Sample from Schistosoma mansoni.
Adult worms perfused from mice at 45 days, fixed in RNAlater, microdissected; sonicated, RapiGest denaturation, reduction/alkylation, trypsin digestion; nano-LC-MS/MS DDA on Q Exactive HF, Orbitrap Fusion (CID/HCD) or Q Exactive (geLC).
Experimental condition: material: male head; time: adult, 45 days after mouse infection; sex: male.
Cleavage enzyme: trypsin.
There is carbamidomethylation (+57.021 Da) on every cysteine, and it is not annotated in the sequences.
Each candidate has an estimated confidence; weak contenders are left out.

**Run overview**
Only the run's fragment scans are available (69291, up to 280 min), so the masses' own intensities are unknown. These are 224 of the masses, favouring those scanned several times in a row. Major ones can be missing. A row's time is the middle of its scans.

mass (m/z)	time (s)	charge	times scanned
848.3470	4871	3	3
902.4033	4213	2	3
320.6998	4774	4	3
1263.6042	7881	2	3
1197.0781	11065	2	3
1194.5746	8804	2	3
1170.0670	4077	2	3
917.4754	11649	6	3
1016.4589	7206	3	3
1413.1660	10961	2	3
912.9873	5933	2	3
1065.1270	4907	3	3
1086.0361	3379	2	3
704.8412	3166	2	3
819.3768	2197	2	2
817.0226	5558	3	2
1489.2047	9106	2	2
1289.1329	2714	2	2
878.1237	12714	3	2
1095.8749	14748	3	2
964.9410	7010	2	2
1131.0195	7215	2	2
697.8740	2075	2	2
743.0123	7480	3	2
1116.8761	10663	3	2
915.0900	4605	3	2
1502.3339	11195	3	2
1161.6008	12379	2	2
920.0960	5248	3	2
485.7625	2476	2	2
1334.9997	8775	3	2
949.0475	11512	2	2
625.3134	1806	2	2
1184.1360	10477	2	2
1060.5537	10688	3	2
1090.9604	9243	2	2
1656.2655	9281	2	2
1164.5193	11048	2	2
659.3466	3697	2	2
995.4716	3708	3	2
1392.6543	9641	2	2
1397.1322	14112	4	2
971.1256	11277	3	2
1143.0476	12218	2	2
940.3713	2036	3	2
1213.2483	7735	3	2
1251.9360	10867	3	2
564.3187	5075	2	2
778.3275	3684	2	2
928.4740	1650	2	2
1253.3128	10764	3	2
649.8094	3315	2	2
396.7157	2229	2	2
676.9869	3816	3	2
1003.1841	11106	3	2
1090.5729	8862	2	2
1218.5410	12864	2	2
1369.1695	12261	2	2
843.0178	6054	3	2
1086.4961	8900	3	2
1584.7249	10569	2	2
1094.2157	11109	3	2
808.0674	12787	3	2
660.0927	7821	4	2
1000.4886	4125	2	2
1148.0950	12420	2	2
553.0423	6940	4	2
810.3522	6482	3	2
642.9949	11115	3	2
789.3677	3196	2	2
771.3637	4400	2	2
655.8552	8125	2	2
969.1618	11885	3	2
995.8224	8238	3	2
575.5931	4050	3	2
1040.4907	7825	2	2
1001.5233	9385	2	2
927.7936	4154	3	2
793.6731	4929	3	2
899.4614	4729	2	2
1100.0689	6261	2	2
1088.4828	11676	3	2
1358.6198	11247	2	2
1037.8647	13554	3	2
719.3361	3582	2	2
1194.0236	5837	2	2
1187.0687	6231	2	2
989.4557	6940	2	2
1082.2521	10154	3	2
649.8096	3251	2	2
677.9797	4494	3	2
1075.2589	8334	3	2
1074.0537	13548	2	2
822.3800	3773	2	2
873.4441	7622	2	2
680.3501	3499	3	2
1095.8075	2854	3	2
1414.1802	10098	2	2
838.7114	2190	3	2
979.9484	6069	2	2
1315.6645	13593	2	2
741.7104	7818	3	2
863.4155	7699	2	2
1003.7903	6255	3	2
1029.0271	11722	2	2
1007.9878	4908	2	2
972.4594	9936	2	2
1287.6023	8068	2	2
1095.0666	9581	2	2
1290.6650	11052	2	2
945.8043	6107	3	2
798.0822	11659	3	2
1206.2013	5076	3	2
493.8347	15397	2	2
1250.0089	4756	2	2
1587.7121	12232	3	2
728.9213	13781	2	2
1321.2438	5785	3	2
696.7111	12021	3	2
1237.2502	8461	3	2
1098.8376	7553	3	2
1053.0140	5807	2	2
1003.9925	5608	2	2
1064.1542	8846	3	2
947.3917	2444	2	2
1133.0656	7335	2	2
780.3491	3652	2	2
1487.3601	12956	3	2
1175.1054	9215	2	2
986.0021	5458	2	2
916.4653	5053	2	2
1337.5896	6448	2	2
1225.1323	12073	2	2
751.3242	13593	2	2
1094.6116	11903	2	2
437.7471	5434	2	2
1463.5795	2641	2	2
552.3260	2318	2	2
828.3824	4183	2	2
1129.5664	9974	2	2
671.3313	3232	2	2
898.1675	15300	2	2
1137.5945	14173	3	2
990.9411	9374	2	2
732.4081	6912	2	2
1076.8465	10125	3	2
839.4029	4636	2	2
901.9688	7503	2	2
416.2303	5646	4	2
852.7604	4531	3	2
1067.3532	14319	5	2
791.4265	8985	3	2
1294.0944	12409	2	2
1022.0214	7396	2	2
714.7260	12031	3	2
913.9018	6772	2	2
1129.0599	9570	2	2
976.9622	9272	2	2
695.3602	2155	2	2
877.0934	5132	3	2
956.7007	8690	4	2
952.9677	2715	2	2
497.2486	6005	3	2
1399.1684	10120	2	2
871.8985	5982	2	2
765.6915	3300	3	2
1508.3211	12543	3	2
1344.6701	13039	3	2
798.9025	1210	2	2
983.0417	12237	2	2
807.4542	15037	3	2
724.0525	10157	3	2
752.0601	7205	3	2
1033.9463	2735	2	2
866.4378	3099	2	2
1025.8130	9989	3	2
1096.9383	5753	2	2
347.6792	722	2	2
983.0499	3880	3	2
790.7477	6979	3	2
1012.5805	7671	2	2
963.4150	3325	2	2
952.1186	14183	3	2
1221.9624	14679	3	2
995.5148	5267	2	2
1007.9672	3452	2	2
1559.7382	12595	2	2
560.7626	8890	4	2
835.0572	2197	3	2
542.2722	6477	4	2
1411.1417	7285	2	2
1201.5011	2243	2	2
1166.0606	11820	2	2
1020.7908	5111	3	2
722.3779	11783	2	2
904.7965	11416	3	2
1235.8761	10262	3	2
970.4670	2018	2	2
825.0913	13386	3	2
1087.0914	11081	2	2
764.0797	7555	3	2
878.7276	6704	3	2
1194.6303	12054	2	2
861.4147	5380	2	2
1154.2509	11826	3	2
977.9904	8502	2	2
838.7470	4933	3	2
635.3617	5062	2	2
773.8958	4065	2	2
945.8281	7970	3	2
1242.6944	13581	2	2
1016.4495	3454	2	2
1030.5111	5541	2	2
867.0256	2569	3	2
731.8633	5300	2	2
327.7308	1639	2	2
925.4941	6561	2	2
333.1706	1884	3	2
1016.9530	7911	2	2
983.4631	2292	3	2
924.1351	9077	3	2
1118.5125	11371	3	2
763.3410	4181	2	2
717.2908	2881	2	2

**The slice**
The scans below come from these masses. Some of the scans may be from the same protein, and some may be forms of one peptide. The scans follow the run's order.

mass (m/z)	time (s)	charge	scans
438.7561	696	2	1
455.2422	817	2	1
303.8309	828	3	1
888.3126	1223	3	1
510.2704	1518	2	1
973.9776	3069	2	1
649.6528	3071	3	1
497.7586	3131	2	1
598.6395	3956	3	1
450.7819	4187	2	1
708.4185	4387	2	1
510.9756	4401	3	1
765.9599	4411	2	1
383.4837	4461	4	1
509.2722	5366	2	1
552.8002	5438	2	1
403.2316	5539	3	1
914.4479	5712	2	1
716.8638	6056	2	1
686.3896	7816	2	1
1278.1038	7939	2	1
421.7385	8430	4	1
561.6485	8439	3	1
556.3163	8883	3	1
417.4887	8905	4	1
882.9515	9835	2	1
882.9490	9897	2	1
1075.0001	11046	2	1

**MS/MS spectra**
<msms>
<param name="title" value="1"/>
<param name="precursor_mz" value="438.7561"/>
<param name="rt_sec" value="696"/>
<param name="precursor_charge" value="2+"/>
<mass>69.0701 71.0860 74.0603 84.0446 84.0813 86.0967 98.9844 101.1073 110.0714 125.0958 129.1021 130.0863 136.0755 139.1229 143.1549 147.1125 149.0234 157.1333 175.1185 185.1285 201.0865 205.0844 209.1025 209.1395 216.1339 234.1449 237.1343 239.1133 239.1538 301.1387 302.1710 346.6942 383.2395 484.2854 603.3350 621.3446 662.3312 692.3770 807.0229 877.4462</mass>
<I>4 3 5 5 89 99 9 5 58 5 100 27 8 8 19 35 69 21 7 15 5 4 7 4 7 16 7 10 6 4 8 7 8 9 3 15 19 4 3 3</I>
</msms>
Sequence: IAAHTHVK
Confidence: secure, 99%
Fragment matches: 147.11 is y(1); 383.24 is y(3); 484.29 is y(4); 621.34 is y(5); 692.38 is y(6); 346.69 is y(6)++; 185.13 is b(2); 129.10 is y(1)-H2O; 130.09 is y(1)-NH3; 603.34 is y(5)-H2O; 302.17 is y(5)-H2O++; 157.13 is a(2); 209.10 is internal-AH; 209.14 is internal-HV-CO; 237.13 is internal-HV; 239.11 is internal-HT; 74.06 is imm(T); 84.08 is imm(K-NH3); 86.10 is imm(L/I); 101.11 is imm(K); 110.07 is imm(H)

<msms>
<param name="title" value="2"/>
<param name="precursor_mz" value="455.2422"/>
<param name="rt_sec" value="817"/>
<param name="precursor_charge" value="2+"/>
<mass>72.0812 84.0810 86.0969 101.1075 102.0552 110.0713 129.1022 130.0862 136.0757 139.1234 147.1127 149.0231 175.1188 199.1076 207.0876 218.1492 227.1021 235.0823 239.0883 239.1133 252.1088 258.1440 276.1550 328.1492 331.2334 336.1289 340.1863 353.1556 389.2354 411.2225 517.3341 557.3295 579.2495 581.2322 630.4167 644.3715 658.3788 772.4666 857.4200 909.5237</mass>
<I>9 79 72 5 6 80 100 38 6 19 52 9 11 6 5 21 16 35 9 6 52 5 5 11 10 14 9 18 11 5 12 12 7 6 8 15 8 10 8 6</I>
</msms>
Sequence: NHTPEIAK
Confidence: secure, 99%
Fragment matches: 147.11 is y(1); 218.15 is y(2); 331.23 is y(3); 557.33 is y(5); 658.38 is y(6); 252.11 is b(2); 353.16 is b(3); 579.25 is b(5); 129.10 is y(1)-H2O; 130.09 is y(1)-NH3; 235.08 is b(2)-NH3; 336.13 is b(3)-NH3; 199.11 is internal-TP; 227.10 is internal-PE; 239.11 is internal-HT; 328.15 is internal-TPE; 340.19 is internal-PEI; 411.22 is internal-PEIA; 84.08 is imm(K-NH3); 86.10 is imm(L/I); 101.11 is imm(K); 102.06 is imm(E); 110.07 is imm(H)

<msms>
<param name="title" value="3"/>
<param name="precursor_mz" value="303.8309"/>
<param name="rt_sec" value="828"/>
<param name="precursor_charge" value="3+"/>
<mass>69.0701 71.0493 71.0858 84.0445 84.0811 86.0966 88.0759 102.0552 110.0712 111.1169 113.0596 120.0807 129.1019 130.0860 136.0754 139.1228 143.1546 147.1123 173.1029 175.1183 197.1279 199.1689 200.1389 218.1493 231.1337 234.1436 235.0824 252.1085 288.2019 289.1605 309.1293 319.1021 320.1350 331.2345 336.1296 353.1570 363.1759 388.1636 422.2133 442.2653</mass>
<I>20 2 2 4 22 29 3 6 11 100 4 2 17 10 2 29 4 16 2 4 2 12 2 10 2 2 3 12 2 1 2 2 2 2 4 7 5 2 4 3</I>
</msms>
The same neutral mass as scan 2, in a different charge state and at about the same time. The peaks in common include that scan's b(2), b(3), y(1), y(2) and y(3).
Sequence: NHTPEIAK
Confidence: secure, 99%
Fragment matches: 147.11 is y(1); 218.15 is y(2); 331.23 is y(3); 252.11 is b(2); 353.16 is b(3); 129.10 is y(1)-H2O; 130.09 is y(1)-NH3; 200.14 is y(2)-H2O; 442.27 is y(4)-H2O; 235.08 is b(2)-NH3; 336.13 is b(3)-NH3; 84.04 is imm(E-H2O); 84.08 is imm(K-NH3); 86.10 is imm(L/I); 102.06 is imm(E); 110.07 is imm(H)

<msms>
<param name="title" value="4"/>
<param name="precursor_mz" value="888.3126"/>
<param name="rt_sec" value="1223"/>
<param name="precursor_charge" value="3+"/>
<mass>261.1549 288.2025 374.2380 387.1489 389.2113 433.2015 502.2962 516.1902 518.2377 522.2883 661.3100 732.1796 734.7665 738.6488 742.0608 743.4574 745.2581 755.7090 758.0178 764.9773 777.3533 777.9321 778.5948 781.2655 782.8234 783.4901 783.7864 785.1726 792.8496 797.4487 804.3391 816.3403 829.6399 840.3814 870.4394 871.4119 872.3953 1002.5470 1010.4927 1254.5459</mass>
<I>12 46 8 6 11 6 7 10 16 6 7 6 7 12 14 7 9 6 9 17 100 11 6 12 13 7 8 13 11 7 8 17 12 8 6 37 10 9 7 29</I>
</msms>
Sequence: unassigned

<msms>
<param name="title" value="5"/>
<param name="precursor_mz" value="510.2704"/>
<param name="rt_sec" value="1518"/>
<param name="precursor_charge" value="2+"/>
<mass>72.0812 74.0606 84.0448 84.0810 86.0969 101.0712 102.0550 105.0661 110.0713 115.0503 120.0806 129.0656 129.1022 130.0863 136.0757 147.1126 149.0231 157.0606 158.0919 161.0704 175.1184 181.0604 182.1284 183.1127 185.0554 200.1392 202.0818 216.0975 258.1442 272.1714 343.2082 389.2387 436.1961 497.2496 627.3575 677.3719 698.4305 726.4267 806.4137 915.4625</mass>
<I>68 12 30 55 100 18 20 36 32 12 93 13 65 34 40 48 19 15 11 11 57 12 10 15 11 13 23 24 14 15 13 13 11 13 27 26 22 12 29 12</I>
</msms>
Sequence: SNTGSALLEK
Confidence: probable, 90%
Fragment matches: 147.11 is y(1); 389.24 is y(3); 202.08 is b(2); 129.10 is y(1)-H2O; 130.09 is y(1)-NH3; 258.14 is y(2)-H2O; 915.46 is y(9)-NH3; 185.06 is b(2)-NH3; 216.10 is internal-GSA; 74.06 is imm(T); 84.04 is imm(E-H2O); 84.08 is imm(K-NH3); 86.10 is imm(L/I); 102.06 is imm(E)

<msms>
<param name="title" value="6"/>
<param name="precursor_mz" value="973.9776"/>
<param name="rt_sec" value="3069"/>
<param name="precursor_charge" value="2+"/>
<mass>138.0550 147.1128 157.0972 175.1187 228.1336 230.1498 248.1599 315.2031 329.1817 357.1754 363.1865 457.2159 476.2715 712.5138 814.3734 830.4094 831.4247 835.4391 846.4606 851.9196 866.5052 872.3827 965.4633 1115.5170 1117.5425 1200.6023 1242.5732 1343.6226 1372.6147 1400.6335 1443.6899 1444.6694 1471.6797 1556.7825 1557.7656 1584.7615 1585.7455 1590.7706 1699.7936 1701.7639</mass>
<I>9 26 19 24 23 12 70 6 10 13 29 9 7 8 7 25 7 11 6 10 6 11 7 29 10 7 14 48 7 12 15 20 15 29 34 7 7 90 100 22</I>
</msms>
Sequence: VGAEPYGRPGEETGAIDTK
Confidence: secure, 99%
Fragment matches: 147.11 is y(1); 248.16 is y(2); 363.19 is y(3); 476.27 is y(4); 1117.54 is y(11); 1590.77 is y(15); 157.10 is b(2); 228.13 is b(3); 357.18 is b(4); 830.41 is b(8); 1242.57 is b(12); 1343.62 is b(13); 1400.63 is b(14); 1471.68 is b(15); 1584.76 is b(16); 1699.79 is b(17); 230.15 is y(2)-H2O; 329.18 is a(4); 1443.69 is a(15); 965.46 is parent-NH3++

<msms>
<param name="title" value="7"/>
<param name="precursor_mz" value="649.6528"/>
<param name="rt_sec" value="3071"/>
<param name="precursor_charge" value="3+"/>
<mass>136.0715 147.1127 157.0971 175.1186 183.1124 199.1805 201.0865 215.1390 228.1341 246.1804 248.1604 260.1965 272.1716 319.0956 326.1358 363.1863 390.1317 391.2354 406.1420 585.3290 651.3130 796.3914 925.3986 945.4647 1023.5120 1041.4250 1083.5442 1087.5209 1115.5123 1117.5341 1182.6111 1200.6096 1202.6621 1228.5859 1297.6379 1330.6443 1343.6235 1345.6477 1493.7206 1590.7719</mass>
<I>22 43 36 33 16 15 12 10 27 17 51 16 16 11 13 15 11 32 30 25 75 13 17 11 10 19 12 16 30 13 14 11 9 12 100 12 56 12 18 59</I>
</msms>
The same neutral mass as scan 6, at another charge and at about the same time. The peaks in common include scan 6's b(2), b(3), b(13), y(1), y(2), y(3), y(11) and y(15).
Sequence: VGAEPYGRPGEETGAIDTK
Confidence: secure, 99%
Fragment matches: 147.11 is y(1); 248.16 is y(2); 363.19 is y(3); 1117.53 is y(11); 1493.72 is y(14); 1590.77 is y(15); 157.10 is b(2); 228.13 is b(3); 1343.62 is b(13)

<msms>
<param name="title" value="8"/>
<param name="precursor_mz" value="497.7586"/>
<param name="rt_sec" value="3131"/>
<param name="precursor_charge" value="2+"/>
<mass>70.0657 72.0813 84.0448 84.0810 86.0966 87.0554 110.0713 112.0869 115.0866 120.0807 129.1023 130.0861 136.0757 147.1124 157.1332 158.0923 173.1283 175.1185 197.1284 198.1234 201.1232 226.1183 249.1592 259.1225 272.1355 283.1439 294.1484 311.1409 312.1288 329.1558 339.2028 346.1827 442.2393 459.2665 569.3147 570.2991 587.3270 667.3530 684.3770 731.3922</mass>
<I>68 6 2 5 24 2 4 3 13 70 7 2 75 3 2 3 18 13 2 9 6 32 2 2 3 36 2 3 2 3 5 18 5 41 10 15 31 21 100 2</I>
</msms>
Sequence: FYPQIGNR
Confidence: secure, 99%
Fragment matches: 175.12 is y(1); 346.18 is y(3); 459.27 is y(4); 587.33 is y(5); 684.38 is y(6); 311.14 is b(2); 158.09 is y(1)-NH3; 272.14 is y(2)-NH3; 329.16 is y(3)-NH3; 442.24 is y(4)-NH3; 570.30 is y(5)-NH3; 667.35 is y(6)-NH3; 283.14 is a(2); 198.12 is internal-PQ-CO; 226.12 is internal-PQ; 339.20 is internal-PQI; 70.07 is imm(P); 84.04 is imm(Q-NH3); 86.10 is imm(L/I); 87.06 is imm(N); 112.09 is imm(R-NH3); 120.08 is imm(F); 136.08 is imm(Y)

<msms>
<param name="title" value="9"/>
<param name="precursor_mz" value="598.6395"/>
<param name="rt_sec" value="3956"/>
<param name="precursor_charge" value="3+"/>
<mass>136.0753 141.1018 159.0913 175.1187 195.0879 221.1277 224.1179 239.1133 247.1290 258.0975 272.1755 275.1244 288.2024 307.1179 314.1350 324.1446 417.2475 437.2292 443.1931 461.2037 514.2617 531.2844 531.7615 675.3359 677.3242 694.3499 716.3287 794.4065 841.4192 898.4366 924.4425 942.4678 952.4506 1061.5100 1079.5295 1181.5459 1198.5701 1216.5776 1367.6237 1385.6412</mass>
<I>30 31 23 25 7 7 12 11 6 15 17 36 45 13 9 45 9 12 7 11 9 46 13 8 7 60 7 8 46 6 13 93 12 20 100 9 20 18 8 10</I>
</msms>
Sequence: VDYLRLLDEMEELR
Confidence: probable, 90%
Fragment matches: 175.12 is y(1); 288.20 is y(2); 417.25 is y(3); 677.32 is y(5); 461.20 is y(7)++; 136.08 is imm(Y)

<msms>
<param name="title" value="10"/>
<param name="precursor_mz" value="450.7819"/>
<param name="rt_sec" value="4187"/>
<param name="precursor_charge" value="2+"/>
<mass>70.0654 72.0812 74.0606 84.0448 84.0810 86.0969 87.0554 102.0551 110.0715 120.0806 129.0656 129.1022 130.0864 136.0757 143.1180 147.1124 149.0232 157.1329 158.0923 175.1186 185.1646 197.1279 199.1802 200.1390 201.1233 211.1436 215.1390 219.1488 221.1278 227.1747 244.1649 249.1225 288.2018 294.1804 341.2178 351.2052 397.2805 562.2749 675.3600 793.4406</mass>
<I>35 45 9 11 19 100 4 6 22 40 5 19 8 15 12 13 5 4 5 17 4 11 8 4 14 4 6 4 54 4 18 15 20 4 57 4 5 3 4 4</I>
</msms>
Sequence: TFVVIPPK
Confidence: secure, 98%
Fragment matches: 147.11 is y(1); 244.16 is y(2); 341.22 is y(3); 249.12 is b(2); 129.10 is y(1)-H2O; 130.09 is y(1)-NH3; 74.06 is a(1); 221.13 is a(2); 211.14 is internal-IP; 70.07 is imm(P); 72.08 is imm(V); 84.08 is imm(K-NH3); 86.10 is imm(L/I); 120.08 is imm(F)

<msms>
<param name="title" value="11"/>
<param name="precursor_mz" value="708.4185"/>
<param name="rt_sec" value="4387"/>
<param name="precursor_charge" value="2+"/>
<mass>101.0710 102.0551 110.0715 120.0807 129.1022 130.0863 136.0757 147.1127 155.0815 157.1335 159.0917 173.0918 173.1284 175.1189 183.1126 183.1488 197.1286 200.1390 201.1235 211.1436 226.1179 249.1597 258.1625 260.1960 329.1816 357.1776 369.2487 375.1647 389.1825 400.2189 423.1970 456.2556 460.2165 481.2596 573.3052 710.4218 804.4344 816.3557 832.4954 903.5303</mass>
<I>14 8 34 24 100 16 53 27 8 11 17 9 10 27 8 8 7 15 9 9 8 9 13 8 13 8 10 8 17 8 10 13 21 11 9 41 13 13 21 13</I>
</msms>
Sequence: AKEAIAPYQAILK
Confidence: secure, 99%
Fragment matches: 147.11 is y(1); 260.20 is y(2); 832.50 is y(7); 903.53 is y(8); 200.14 is b(2); 329.18 is b(3); 400.22 is b(4); 129.10 is y(1)-H2O; 130.09 is y(1)-NH3; 183.11 is b(2)-NH3; 389.18 is internal-PYQ; 460.22 is internal-APYQ; 573.31 is internal-PYQAI; 101.07 is imm(Q); 102.06 is imm(E); 136.08 is imm(Y)

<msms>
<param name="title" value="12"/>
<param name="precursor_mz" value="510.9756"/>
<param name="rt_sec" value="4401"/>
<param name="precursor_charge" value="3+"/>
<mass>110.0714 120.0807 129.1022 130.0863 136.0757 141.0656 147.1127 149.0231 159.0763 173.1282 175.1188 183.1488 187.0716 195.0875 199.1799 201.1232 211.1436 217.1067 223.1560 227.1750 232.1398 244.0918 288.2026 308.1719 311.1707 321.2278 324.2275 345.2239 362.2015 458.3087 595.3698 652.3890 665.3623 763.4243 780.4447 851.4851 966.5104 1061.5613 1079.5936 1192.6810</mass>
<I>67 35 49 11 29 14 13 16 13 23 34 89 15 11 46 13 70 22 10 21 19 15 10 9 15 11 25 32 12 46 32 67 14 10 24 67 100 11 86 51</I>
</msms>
Sequence: KPIIIDAQGHLLGR
Confidence: secure, 99%
Fragment matches: 175.12 is y(1); 232.14 is y(2); 345.22 is y(3); 458.31 is y(4); 595.37 is y(5); 652.39 is y(6); 780.44 is y(7); 851.49 is y(8); 966.51 is y(9); 1079.59 is y(10); 1192.68 is y(11); 763.42 is y(7)-NH3; 321.23 is b(3)-H2O; 159.08 is internal-DA-CO; 183.15 is internal-PI-CO; 187.07 is internal-DA; 195.09 is internal-GH; 199.18 is internal-II-CO; 211.14 is internal-PI; 227.18 is internal-II; 308.17 is internal-GHL; 324.23 is internal-PII; 110.07 is imm(H)

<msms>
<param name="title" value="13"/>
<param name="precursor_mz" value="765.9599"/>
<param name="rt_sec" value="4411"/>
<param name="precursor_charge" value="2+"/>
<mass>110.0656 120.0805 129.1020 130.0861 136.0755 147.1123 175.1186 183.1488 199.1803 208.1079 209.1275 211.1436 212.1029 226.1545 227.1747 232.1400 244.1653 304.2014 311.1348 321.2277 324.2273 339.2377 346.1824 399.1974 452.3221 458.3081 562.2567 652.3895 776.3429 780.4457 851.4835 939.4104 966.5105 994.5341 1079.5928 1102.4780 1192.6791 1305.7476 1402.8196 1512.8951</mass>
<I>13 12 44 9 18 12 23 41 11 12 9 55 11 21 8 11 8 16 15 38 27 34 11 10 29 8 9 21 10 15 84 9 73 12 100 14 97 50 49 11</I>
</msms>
The same neutral mass as scan 12, at another charge and at about the same time. The peaks in common include that scan's y(2), y(4), y(6), y(7), y(8), y(9), y(10) and y(11).
Sequence: KPIIIDAQGHLLGR
Confidence: secure, 99%
Fragment matches: 175.12 is y(1); 232.14 is y(2); 458.31 is y(4); 652.39 is y(6); 780.45 is y(7); 851.48 is y(8); 966.51 is y(9); 1079.59 is y(10); 1192.68 is y(11); 1402.82 is y(13); 226.15 is b(2); 339.24 is b(3); 452.32 is b(4); 209.13 is b(2)-NH3; 321.23 is b(3)-H2O; 183.15 is internal-PI-CO; 199.18 is internal-II-CO; 211.14 is internal-PI; 227.17 is internal-II; 324.23 is internal-PII

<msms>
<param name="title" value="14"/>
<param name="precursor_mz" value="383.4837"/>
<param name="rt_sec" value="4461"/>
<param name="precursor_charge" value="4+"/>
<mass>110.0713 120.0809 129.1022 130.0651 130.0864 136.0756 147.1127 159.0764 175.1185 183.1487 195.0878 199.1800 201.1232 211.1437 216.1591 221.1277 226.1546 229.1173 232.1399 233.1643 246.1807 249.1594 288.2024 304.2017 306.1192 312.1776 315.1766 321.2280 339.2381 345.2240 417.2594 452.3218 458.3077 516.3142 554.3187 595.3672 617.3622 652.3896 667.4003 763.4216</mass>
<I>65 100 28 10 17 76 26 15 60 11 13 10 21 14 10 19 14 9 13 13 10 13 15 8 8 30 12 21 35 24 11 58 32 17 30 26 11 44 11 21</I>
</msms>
The same neutral mass as scan 13, at another charge. Shared peaks include that scan's b(2), b(3), b(4), y(1), y(2), y(4) and y(6).
Sequence: KPIIIDAQGHLLGR
Confidence: secure, 99%
Fragment matches: 175.12 is y(1); 232.14 is y(2); 345.22 is y(3); 458.31 is y(4); 595.37 is y(5); 652.39 is y(6); 226.15 is b(2); 339.24 is b(3); 452.32 is b(4); 763.42 is y(7)-NH3; 321.23 is b(3)-H2O; 183.15 is internal-PI-CO; 195.09 is internal-GH; 201.12 is internal-ID-CO; 211.14 is internal-PI; 229.12 is internal-ID; 110.07 is imm(H)

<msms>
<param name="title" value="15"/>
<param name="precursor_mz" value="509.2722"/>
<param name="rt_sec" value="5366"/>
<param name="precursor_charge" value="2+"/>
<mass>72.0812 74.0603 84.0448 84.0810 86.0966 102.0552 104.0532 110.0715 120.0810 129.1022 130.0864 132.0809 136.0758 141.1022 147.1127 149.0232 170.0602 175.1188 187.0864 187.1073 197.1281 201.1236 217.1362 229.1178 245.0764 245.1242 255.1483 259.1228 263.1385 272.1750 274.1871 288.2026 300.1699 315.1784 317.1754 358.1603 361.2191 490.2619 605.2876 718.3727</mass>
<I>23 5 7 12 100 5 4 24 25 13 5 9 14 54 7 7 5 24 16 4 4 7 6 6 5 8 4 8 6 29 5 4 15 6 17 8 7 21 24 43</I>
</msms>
Sequence: LWIDEVSR
Confidence: secure, 99%
Fragment matches: 175.12 is y(1); 361.22 is y(3); 490.26 is y(4); 605.29 is y(5); 718.37 is y(6); 300.17 is b(2); 245.12 is y(2)-NH3; 272.18 is a(2); 187.11 is internal-VS; 201.12 is internal-ID-CO; 229.12 is internal-ID; 245.08 is internal-DE; 358.16 is internal-IDE; 72.08 is imm(V); 84.04 is imm(E-H2O); 86.10 is imm(L/I); 102.06 is imm(E)

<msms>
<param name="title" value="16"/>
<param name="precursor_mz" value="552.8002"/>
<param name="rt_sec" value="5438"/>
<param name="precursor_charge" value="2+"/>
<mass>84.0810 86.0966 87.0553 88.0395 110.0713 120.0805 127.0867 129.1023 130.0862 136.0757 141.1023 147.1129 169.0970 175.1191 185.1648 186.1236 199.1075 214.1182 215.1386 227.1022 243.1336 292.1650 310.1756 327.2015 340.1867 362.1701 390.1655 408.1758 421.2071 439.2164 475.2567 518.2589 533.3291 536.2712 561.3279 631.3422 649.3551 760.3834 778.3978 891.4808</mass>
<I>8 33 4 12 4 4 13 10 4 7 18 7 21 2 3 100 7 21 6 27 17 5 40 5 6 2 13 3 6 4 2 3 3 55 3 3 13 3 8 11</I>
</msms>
Sequence: NVLELPEYK
Confidence: secure, 99%
Fragment matches: 147.11 is y(1); 310.18 is y(2); 439.22 is y(3); 536.27 is y(4); 649.36 is y(5); 778.40 is y(6); 891.48 is y(7); 214.12 is b(2); 327.20 is b(3); 129.10 is y(1)-H2O; 130.09 is y(1)-NH3; 292.17 is y(2)-H2O; 421.21 is y(3)-H2O; 518.26 is y(4)-H2O; 631.34 is y(5)-H2O; 760.38 is y(6)-H2O; 87.06 is a(1); 186.12 is a(2); 199.11 is internal-PE-CO; 215.14 is internal-LE-CO; 227.10 is internal-PE; 243.13 is internal-LE; 340.19 is internal-ELP; 390.17 is internal-PEY; 84.08 is imm(K-NH3); 86.10 is imm(L/I); 136.08 is imm(Y)

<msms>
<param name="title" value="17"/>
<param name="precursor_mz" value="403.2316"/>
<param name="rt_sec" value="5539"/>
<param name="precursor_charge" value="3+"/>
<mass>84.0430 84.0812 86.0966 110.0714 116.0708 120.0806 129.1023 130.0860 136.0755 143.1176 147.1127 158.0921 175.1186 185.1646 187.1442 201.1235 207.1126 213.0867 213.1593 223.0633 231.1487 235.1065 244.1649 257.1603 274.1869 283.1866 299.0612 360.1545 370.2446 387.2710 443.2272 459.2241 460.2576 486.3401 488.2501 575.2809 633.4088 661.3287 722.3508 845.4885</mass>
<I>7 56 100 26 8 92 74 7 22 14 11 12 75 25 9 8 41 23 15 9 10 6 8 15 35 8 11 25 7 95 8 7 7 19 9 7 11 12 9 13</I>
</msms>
Sequence: SFKPDFVLVR
Confidence: secure, 99%
Fragment matches: 175.12 is y(1); 274.19 is y(2); 387.27 is y(3); 486.34 is y(4); 633.41 is y(5); 845.49 is y(7); 235.11 is b(2); 460.26 is b(4); 575.28 is b(5); 722.35 is b(6); 158.09 is y(1)-NH3; 257.16 is y(2)-NH3; 370.24 is y(3)-NH3; 443.23 is b(4)-NH3; 207.11 is a(2); 185.16 is internal-VL-CO; 213.09 is internal-PD; 213.16 is internal-VL; 360.15 is internal-PDF; 459.22 is internal-PDFV; 488.25 is internal-FKPD; 84.08 is imm(K-NH3); 86.10 is imm(L/I); 120.08 is imm(F)

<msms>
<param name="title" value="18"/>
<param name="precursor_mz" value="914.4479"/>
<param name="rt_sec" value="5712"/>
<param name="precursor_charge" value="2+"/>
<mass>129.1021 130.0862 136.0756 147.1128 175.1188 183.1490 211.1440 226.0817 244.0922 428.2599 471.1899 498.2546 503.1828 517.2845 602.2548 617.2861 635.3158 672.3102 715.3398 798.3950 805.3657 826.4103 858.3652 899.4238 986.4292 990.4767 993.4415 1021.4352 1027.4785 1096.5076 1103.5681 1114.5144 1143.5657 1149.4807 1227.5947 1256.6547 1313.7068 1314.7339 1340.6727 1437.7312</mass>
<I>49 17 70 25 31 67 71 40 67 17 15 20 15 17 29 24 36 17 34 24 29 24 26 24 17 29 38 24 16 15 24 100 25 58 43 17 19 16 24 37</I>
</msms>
Sequence: ENFPLISQTYHTSYK
Confidence: secure, 99%
Fragment matches: 147.11 is y(1); 498.25 is y(4); 635.32 is y(5); 899.42 is y(7); 1027.48 is y(8); 1114.51 is y(9); 1227.59 is y(10); 1340.67 is y(11); 1437.73 is y(12); 244.09 is b(2); 129.10 is y(1)-H2O; 130.09 is y(1)-NH3; 1096.51 is y(9)-H2O; 226.08 is b(2)-H2O; 471.19 is b(4)-NH3; 183.15 is internal-PL-CO; 211.14 is internal-PL; 136.08 is imm(Y)

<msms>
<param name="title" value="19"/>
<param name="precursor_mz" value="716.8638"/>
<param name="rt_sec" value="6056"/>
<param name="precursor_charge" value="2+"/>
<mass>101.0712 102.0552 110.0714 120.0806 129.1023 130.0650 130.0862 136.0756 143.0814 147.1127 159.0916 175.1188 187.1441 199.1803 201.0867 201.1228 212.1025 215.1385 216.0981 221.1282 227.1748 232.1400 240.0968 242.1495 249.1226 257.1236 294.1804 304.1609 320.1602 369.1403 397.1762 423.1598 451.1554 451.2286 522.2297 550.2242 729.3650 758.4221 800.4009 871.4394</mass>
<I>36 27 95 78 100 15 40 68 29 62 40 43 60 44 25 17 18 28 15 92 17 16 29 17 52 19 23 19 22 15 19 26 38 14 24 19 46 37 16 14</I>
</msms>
Sequence: TFAELAAPNGQWK
Confidence: secure, 99%
Fragment matches: 147.11 is y(1); 729.37 is y(6); 800.40 is y(7); 871.44 is y(8); 249.12 is b(2); 320.16 is b(3); 129.10 is y(1)-H2O; 130.09 is y(1)-NH3; 221.13 is a(2); 101.07 is imm(Q); 102.06 is imm(E); 120.08 is imm(F); 159.09 is imm(W)

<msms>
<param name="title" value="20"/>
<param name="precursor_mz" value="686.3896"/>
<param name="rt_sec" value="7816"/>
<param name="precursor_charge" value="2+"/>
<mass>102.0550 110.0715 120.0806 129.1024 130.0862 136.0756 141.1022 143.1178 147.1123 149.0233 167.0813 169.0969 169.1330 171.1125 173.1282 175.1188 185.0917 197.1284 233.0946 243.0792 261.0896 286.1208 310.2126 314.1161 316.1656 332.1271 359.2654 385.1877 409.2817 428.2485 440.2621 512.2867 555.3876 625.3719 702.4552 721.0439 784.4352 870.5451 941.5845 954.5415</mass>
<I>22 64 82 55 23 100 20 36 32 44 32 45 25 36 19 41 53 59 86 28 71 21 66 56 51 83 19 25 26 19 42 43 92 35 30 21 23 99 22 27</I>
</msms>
Sequence: EMAVAPAFPVIVK
Confidence: secure, 99%
Fragment matches: 147.11 is y(1); 359.27 is y(3); 555.39 is y(5); 702.46 is y(6); 870.55 is y(8); 941.58 is y(9); 261.09 is b(2); 332.13 is b(3); 129.10 is y(1)-H2O; 130.09 is y(1)-NH3; 243.08 is b(2)-H2O; 314.12 is b(3)-H2O; 102.06 is a(1); 233.09 is a(2); 141.10 is internal-AP-CO; 143.12 is internal-AV-CO; 169.10 is internal-AP; 169.13 is internal-PV-CO; 171.11 is internal-AV; 197.13 is internal-PV; 310.21 is internal-PVI; 316.17 is internal-PAF; 409.28 is internal-PVIV; 512.29 is internal-PAFPV; 625.37 is internal-PAFPVI; 120.08 is imm(F)

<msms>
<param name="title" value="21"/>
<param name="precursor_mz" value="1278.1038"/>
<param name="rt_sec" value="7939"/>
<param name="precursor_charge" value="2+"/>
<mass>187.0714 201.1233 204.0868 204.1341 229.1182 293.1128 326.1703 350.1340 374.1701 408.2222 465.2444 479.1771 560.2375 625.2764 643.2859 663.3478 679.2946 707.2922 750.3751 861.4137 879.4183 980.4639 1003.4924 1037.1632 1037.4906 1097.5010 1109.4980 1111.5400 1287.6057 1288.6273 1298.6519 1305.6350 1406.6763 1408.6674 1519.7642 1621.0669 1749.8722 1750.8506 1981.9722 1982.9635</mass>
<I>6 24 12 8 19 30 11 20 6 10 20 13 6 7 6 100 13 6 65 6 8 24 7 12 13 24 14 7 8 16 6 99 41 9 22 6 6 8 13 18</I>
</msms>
Sequence: EVYEGEVTELTPVETESPTGGFGK
Confidence: secure, 99%
Fragment matches: 204.13 is y(2); 408.22 is y(4); 465.24 is y(5); 663.35 is y(7); 750.38 is y(8); 879.42 is y(9); 980.46 is y(10); 1109.50 is y(11); 1305.64 is y(13); 1406.68 is y(14); 1519.76 is y(15); 1749.87 is y(17); 229.12 is b(2); 707.29 is b(6); 861.41 is y(9)-H2O; 1287.61 is y(13)-H2O; 374.17 is b(3)-H2O; 560.24 is b(5)-H2O; 201.12 is a(2); 679.29 is a(6); 187.07 is internal-EG; 293.11 is internal-YE; 326.17 is internal-PVE; 350.13 is internal-YEG; 479.18 is internal-YEGE

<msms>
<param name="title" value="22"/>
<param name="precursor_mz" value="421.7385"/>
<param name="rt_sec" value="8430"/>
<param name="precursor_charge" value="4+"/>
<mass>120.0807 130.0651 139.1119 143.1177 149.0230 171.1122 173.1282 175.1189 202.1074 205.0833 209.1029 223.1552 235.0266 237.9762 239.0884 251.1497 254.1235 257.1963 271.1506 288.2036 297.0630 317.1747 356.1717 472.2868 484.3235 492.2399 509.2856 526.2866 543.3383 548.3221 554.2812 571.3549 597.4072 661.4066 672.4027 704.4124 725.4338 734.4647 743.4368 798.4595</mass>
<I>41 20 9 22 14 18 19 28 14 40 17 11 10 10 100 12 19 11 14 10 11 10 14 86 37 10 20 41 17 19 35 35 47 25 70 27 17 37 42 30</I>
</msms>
Sequence: NRPWLFAHLLM[+15.9949]IR via the M+1 peak
Confidence: secure, 99%
Fragment matches: 175.12 is y(1); 288.20 is y(2); 548.32 is y(4); 661.41 is y(5); 798.46 is y(6); 271.15 is b(2); 554.28 is b(4); 484.32 is y(4)-CH4SO; 597.41 is y(5)-CH4SO; 734.46 is y(6)-CH4SO; 254.12 is b(2)-NH3; 526.29 is a(4); 356.17 is internal-FAH; 120.08 is imm(F)

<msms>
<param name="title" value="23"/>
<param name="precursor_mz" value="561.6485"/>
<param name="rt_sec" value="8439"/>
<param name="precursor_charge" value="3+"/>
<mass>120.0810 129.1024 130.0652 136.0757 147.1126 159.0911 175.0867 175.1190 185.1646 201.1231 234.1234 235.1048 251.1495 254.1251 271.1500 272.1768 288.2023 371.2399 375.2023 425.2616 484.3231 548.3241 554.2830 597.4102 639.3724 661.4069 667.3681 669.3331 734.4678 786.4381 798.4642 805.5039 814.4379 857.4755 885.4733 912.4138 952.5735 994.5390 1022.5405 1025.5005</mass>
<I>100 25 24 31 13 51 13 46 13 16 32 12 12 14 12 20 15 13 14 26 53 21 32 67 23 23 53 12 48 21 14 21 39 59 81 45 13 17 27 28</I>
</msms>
Sequence: NRPWLFAHLLM[+15.9949]IR
Confidence: secure, 99%
Fragment matches: 175.12 is y(1); 288.20 is y(2); 548.32 is y(4); 661.41 is y(5); 798.46 is y(6); 271.15 is b(2); 554.28 is b(4); 667.37 is b(5); 814.44 is b(6); 885.47 is b(7); 1022.54 is b(8); 371.24 is y(3)-CH4SO; 484.32 is y(4)-CH4SO; 597.41 is y(5)-CH4SO; 734.47 is y(6)-CH4SO; 805.50 is y(7)-CH4SO; 952.57 is y(8)-CH4SO; 254.13 is b(2)-NH3; 639.37 is a(5); 786.44 is a(6); 857.48 is a(7); 994.54 is a(8); 251.15 is internal-HL; 120.08 is imm(F); 159.09 is imm(W)
Likely co-fragmented peptide: NFLVWINEEDHIR/3 at m/z 562.29, with 375.20 is b(3); 425.26 is y(3); 669.33 is y(5); 912.41 is y(7); 1025.50 is y(8)

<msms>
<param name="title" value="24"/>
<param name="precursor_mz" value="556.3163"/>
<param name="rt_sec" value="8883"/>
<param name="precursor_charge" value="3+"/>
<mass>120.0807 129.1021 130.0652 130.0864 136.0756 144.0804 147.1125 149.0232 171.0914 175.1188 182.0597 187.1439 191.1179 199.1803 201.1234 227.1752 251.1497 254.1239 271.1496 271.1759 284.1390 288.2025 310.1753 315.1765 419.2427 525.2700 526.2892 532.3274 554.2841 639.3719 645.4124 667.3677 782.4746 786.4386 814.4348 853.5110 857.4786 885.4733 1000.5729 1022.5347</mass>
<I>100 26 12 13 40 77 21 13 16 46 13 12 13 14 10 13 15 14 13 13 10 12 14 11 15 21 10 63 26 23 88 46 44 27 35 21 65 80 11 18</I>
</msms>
Against scan 23, the neutral mass is about 16.00 Da lighter. The peaks in common include scan 23's b(2), b(4), b(5), b(6), b(7), b(8), y(1) and y(2). Shifted by that mass: scan 23's y(4) to 532.33, y(5) to 645.41, y(6) to 782.47.
Sequence: NRPWLFAHLLMIR
Confidence: secure, 99%
Fragment matches: 175.12 is y(1); 288.20 is y(2); 419.24 is y(3); 532.33 is y(4); 645.41 is y(5); 782.47 is y(6); 853.51 is y(7); 1000.57 is y(8); 271.15 is b(2); 554.28 is b(4); 667.37 is b(5); 814.43 is b(6); 885.47 is b(7); 1022.53 is b(8); 271.18 is y(2)-NH3; 254.12 is b(2)-NH3; 526.29 is a(4); 639.37 is a(5); 786.44 is a(6); 857.48 is a(7); 199.18 is internal-LL-CO; 227.18 is internal-LL; 251.15 is internal-HL; 284.14 is internal-PW; 120.08 is imm(F)

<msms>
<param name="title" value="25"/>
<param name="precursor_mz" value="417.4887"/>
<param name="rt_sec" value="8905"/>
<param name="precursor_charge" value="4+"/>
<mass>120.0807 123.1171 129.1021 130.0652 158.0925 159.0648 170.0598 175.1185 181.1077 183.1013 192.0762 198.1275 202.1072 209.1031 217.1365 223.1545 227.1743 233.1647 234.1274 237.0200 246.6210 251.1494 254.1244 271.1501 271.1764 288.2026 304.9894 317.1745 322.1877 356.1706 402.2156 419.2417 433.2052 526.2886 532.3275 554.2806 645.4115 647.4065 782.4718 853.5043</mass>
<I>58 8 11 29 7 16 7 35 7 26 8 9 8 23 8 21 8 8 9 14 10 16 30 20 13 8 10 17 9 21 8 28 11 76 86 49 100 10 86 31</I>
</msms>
The same neutral mass as scan 24, at another charge and at about the same time. Recurring here: scan 24's b(4), y(1), y(2), y(3), y(4), y(5), y(6) and y(7).
Sequence: NRPWLFAHLLMIR
Confidence: secure, 99%
Fragment matches: 175.12 is y(1); 288.20 is y(2); 419.24 is y(3); 532.33 is y(4); 645.41 is y(5); 782.47 is y(6); 853.50 is y(7); 271.15 is b(2); 554.28 is b(4); 158.09 is y(1)-NH3; 271.18 is y(2)-NH3; 402.22 is y(3)-NH3; 254.12 is b(2)-NH3; 526.29 is a(4); 181.11 is internal-AH-CO; 209.10 is internal-AH; 223.15 is internal-HL-CO; 227.17 is internal-LL; 251.15 is internal-HL; 322.19 is internal-AHL; 356.17 is internal-FAH; 120.08 is imm(F)

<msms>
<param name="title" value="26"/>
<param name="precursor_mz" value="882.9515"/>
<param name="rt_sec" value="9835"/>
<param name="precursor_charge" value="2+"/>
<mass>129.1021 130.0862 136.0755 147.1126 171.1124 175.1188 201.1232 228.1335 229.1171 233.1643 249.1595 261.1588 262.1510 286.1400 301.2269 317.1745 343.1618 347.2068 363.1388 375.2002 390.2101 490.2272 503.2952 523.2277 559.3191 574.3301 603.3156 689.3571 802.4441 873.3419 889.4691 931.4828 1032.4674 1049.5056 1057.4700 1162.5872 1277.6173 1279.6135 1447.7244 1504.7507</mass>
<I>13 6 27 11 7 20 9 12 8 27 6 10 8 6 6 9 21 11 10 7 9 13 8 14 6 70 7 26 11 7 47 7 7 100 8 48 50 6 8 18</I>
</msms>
Sequence: LFGGLDICSIDALQSR
Confidence: secure, 99%
Fragment matches: 175.12 is y(1); 262.15 is y(2); 390.21 is y(3); 503.30 is y(4); 574.33 is y(5); 689.36 is y(6); 802.44 is y(7); 889.47 is y(8); 1049.51 is y(9); 1162.59 is y(10); 1277.62 is y(11); 1447.72 is y(13); 1504.75 is y(14); 261.16 is b(2); 375.20 is b(4); 603.32 is b(6); 1032.47 is y(9)-NH3; 233.16 is a(2); 347.21 is a(4); 171.11 is internal-GL; 201.12 is internal-SI; 228.13 is internal-GGL; 229.12 is internal-LD; 286.14 is internal-GLD; 343.16 is internal-GGLD

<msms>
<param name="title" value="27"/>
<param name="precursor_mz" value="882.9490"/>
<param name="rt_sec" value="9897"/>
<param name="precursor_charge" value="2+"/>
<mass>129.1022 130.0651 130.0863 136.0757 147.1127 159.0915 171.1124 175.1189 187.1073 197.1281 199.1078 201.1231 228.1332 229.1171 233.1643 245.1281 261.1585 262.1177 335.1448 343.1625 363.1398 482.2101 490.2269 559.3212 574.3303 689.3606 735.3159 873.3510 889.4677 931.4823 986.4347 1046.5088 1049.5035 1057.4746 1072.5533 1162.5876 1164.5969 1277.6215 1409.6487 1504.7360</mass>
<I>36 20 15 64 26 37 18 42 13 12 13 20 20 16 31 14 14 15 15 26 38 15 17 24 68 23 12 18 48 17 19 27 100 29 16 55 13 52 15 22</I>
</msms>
Same precursor as scan 26. Recurring here: scan 26's y(1), y(5), y(6), y(8), y(9), y(10), y(11) and y(14).
Sequence: LFGGLDICSIDALQSR
Confidence: secure, 99%
Fragment matches: 175.12 is y(1); 574.33 is y(5); 689.36 is y(6); 889.47 is y(8); 1049.50 is y(9); 1162.59 is y(10); 1277.62 is y(11); 1504.74 is y(14); 261.16 is b(2); 245.13 is y(2)-NH3; 233.16 is a(2); 171.11 is internal-GL; 201.12 is internal-SI; 228.13 is internal-GGL; 229.12 is internal-LD; 262.12 is internal-FGG; 343.16 is internal-GGLD

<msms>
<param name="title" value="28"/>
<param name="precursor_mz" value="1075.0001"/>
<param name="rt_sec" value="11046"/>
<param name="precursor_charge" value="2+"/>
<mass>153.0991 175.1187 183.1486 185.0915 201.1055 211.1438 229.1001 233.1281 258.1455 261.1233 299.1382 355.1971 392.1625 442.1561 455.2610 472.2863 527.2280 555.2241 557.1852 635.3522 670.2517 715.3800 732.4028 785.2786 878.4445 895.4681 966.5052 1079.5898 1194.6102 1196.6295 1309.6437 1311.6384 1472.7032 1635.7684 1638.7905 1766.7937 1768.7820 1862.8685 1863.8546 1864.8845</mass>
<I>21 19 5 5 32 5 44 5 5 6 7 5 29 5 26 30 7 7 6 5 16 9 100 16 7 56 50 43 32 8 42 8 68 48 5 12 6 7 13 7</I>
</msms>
Sequence: N[+0.9840]GIPMYYDDLAYPYPSIR
Confidence: probable, 95%
Fragment matches: 175.12 is y(1); 472.29 is y(4); 635.35 is y(5); 732.40 is y(6); 895.47 is y(7); 966.51 is y(8); 1079.59 is y(9); 1194.61 is y(10); 1309.64 is y(11); 1472.70 is y(12); 1635.77 is y(13); 1766.79 is y(14); 1863.85 is y(15); 455.26 is y(4)-NH3; 715.38 is y(6)-NH3; 878.44 is y(7)-NH3; 258.15 is a(3); 183.15 is internal-IP-CO; 185.09 is internal-PS; 201.11 is internal-PM-CO; 211.14 is internal-IP; 229.10 is internal-PM; 233.13 is internal-YP-CO; 261.12 is internal-YP; 392.16 is internal-PMY; 555.22 is internal-PMYY; 557.19 is internal-YYDD; 670.25 is internal-PMYYD; 785.28 is internal-PMYYDD

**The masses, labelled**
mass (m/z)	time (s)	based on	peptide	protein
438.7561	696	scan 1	IAAHTHVK	RuvB-like helicase (G4VIM8)
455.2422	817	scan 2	NHTPEIAK	Cytochrome-c oxidase (G4VS06)
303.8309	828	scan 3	NHTPEIAK	Cytochrome-c oxidase (G4VS06)
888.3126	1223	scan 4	not assigned	-
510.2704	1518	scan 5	SNTGSALLEK	Putative synapsin (A0A3Q0KL50)
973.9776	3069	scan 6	VGAEPYGRPGEETGAIDTK	Striatin, putative (A0A3Q0KRZ7)
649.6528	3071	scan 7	VGAEPYGRPGEETGAIDTK	Striatin, putative (A0A3Q0KRZ7)
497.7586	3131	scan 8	FYPQIGNR	Cytochrome-c oxidase (G4VS06)
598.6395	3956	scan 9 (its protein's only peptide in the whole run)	VDYLRLLDEMEELR	Pericentrin, putative (A0A5K4F3S4) (rests on one peptide)
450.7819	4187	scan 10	TFVVIPPK	Cytochrome-c oxidase (G4VS06)
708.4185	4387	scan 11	AKEAIAPYQAILK	Large ribosomal subunit protein uL13 (G4VQW2)
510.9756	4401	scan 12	KPIIIDAQGHLLGR	Large ribosomal subunit protein uL13 (G4VQW2)
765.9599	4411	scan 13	KPIIIDAQGHLLGR	Large ribosomal subunit protein uL13 (G4VQW2)
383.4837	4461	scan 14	KPIIIDAQGHLLGR	Large ribosomal subunit protein uL13 (G4VQW2)
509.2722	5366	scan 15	LWIDEVSR	Putative synapsin (A0A3Q0KL50)
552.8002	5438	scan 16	NVLELPEYK	Cytochrome-c oxidase (G4VS06)
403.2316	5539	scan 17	SFKPDFVLVR	Putative synapsin (A0A3Q0KL50)
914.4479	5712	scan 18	ENFPLISQTYHTSYK	Putative synapsin (A0A3Q0KL50)
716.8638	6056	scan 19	TFAELAAPNGQWK	Cytochrome-c oxidase (G4VS06)
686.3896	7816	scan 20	EMAVAPAFPVIVK	Putative synapsin (A0A3Q0KL50)
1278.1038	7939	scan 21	EVYEGEVTELTPVETESPTGGFGK	RuvB-like helicase (G4VIM8)
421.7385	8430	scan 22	NRPWLFAHLLM[+15.9949]IR via the M+1 peak	Putative synapsin (A0A3Q0KL50)
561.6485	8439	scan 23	NRPWLFAHLLM[+15.9949]IR	Putative synapsin (A0A3Q0KL50)
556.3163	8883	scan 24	NRPWLFAHLLMIR	Putative synapsin (A0A3Q0KL50)
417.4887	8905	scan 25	NRPWLFAHLLMIR	Putative synapsin (A0A3Q0KL50)
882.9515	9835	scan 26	LFGGLDICSIDALQSR	Putative synapsin (A0A3Q0KL50)
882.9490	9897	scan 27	LFGGLDICSIDALQSR	Putative synapsin (A0A3Q0KL50)
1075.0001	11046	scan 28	N[+0.9840]GIPMYYDDLAYPYPSIR	Cytochrome-c oxidase (G4VS06)

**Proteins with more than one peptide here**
- Scans 1 and 21: 2 peptides of RuvB-like helicase (G4VIM8). These scans cover residues 15-22 and 129-152 of its 456 residues.
- Scans 2, 3, 8, 10, 16, 19 and 28: 6 peptides of Cytochrome-c oxidase (G4VS06). These scans cover residues 37-44, 52-69, 72-79, 107-119 and 141-157 of its 188 residues.
- Scans 5, 15, 17, 18, 20, 22, 23, 24, 25, 26 and 27: 7 peptides of Putative synapsin (A0A3Q0KL50). These scans cover residues 238-247, 283-295, 301-328, 396-405 and 414-437 of its 783 residues.
- Scans 11, 12, 13 and 14: 2 peptides of Large ribosomal subunit protein uL13 (G4VQW2). These scans cover residues 6-19 and 186-198 of its 203 residues.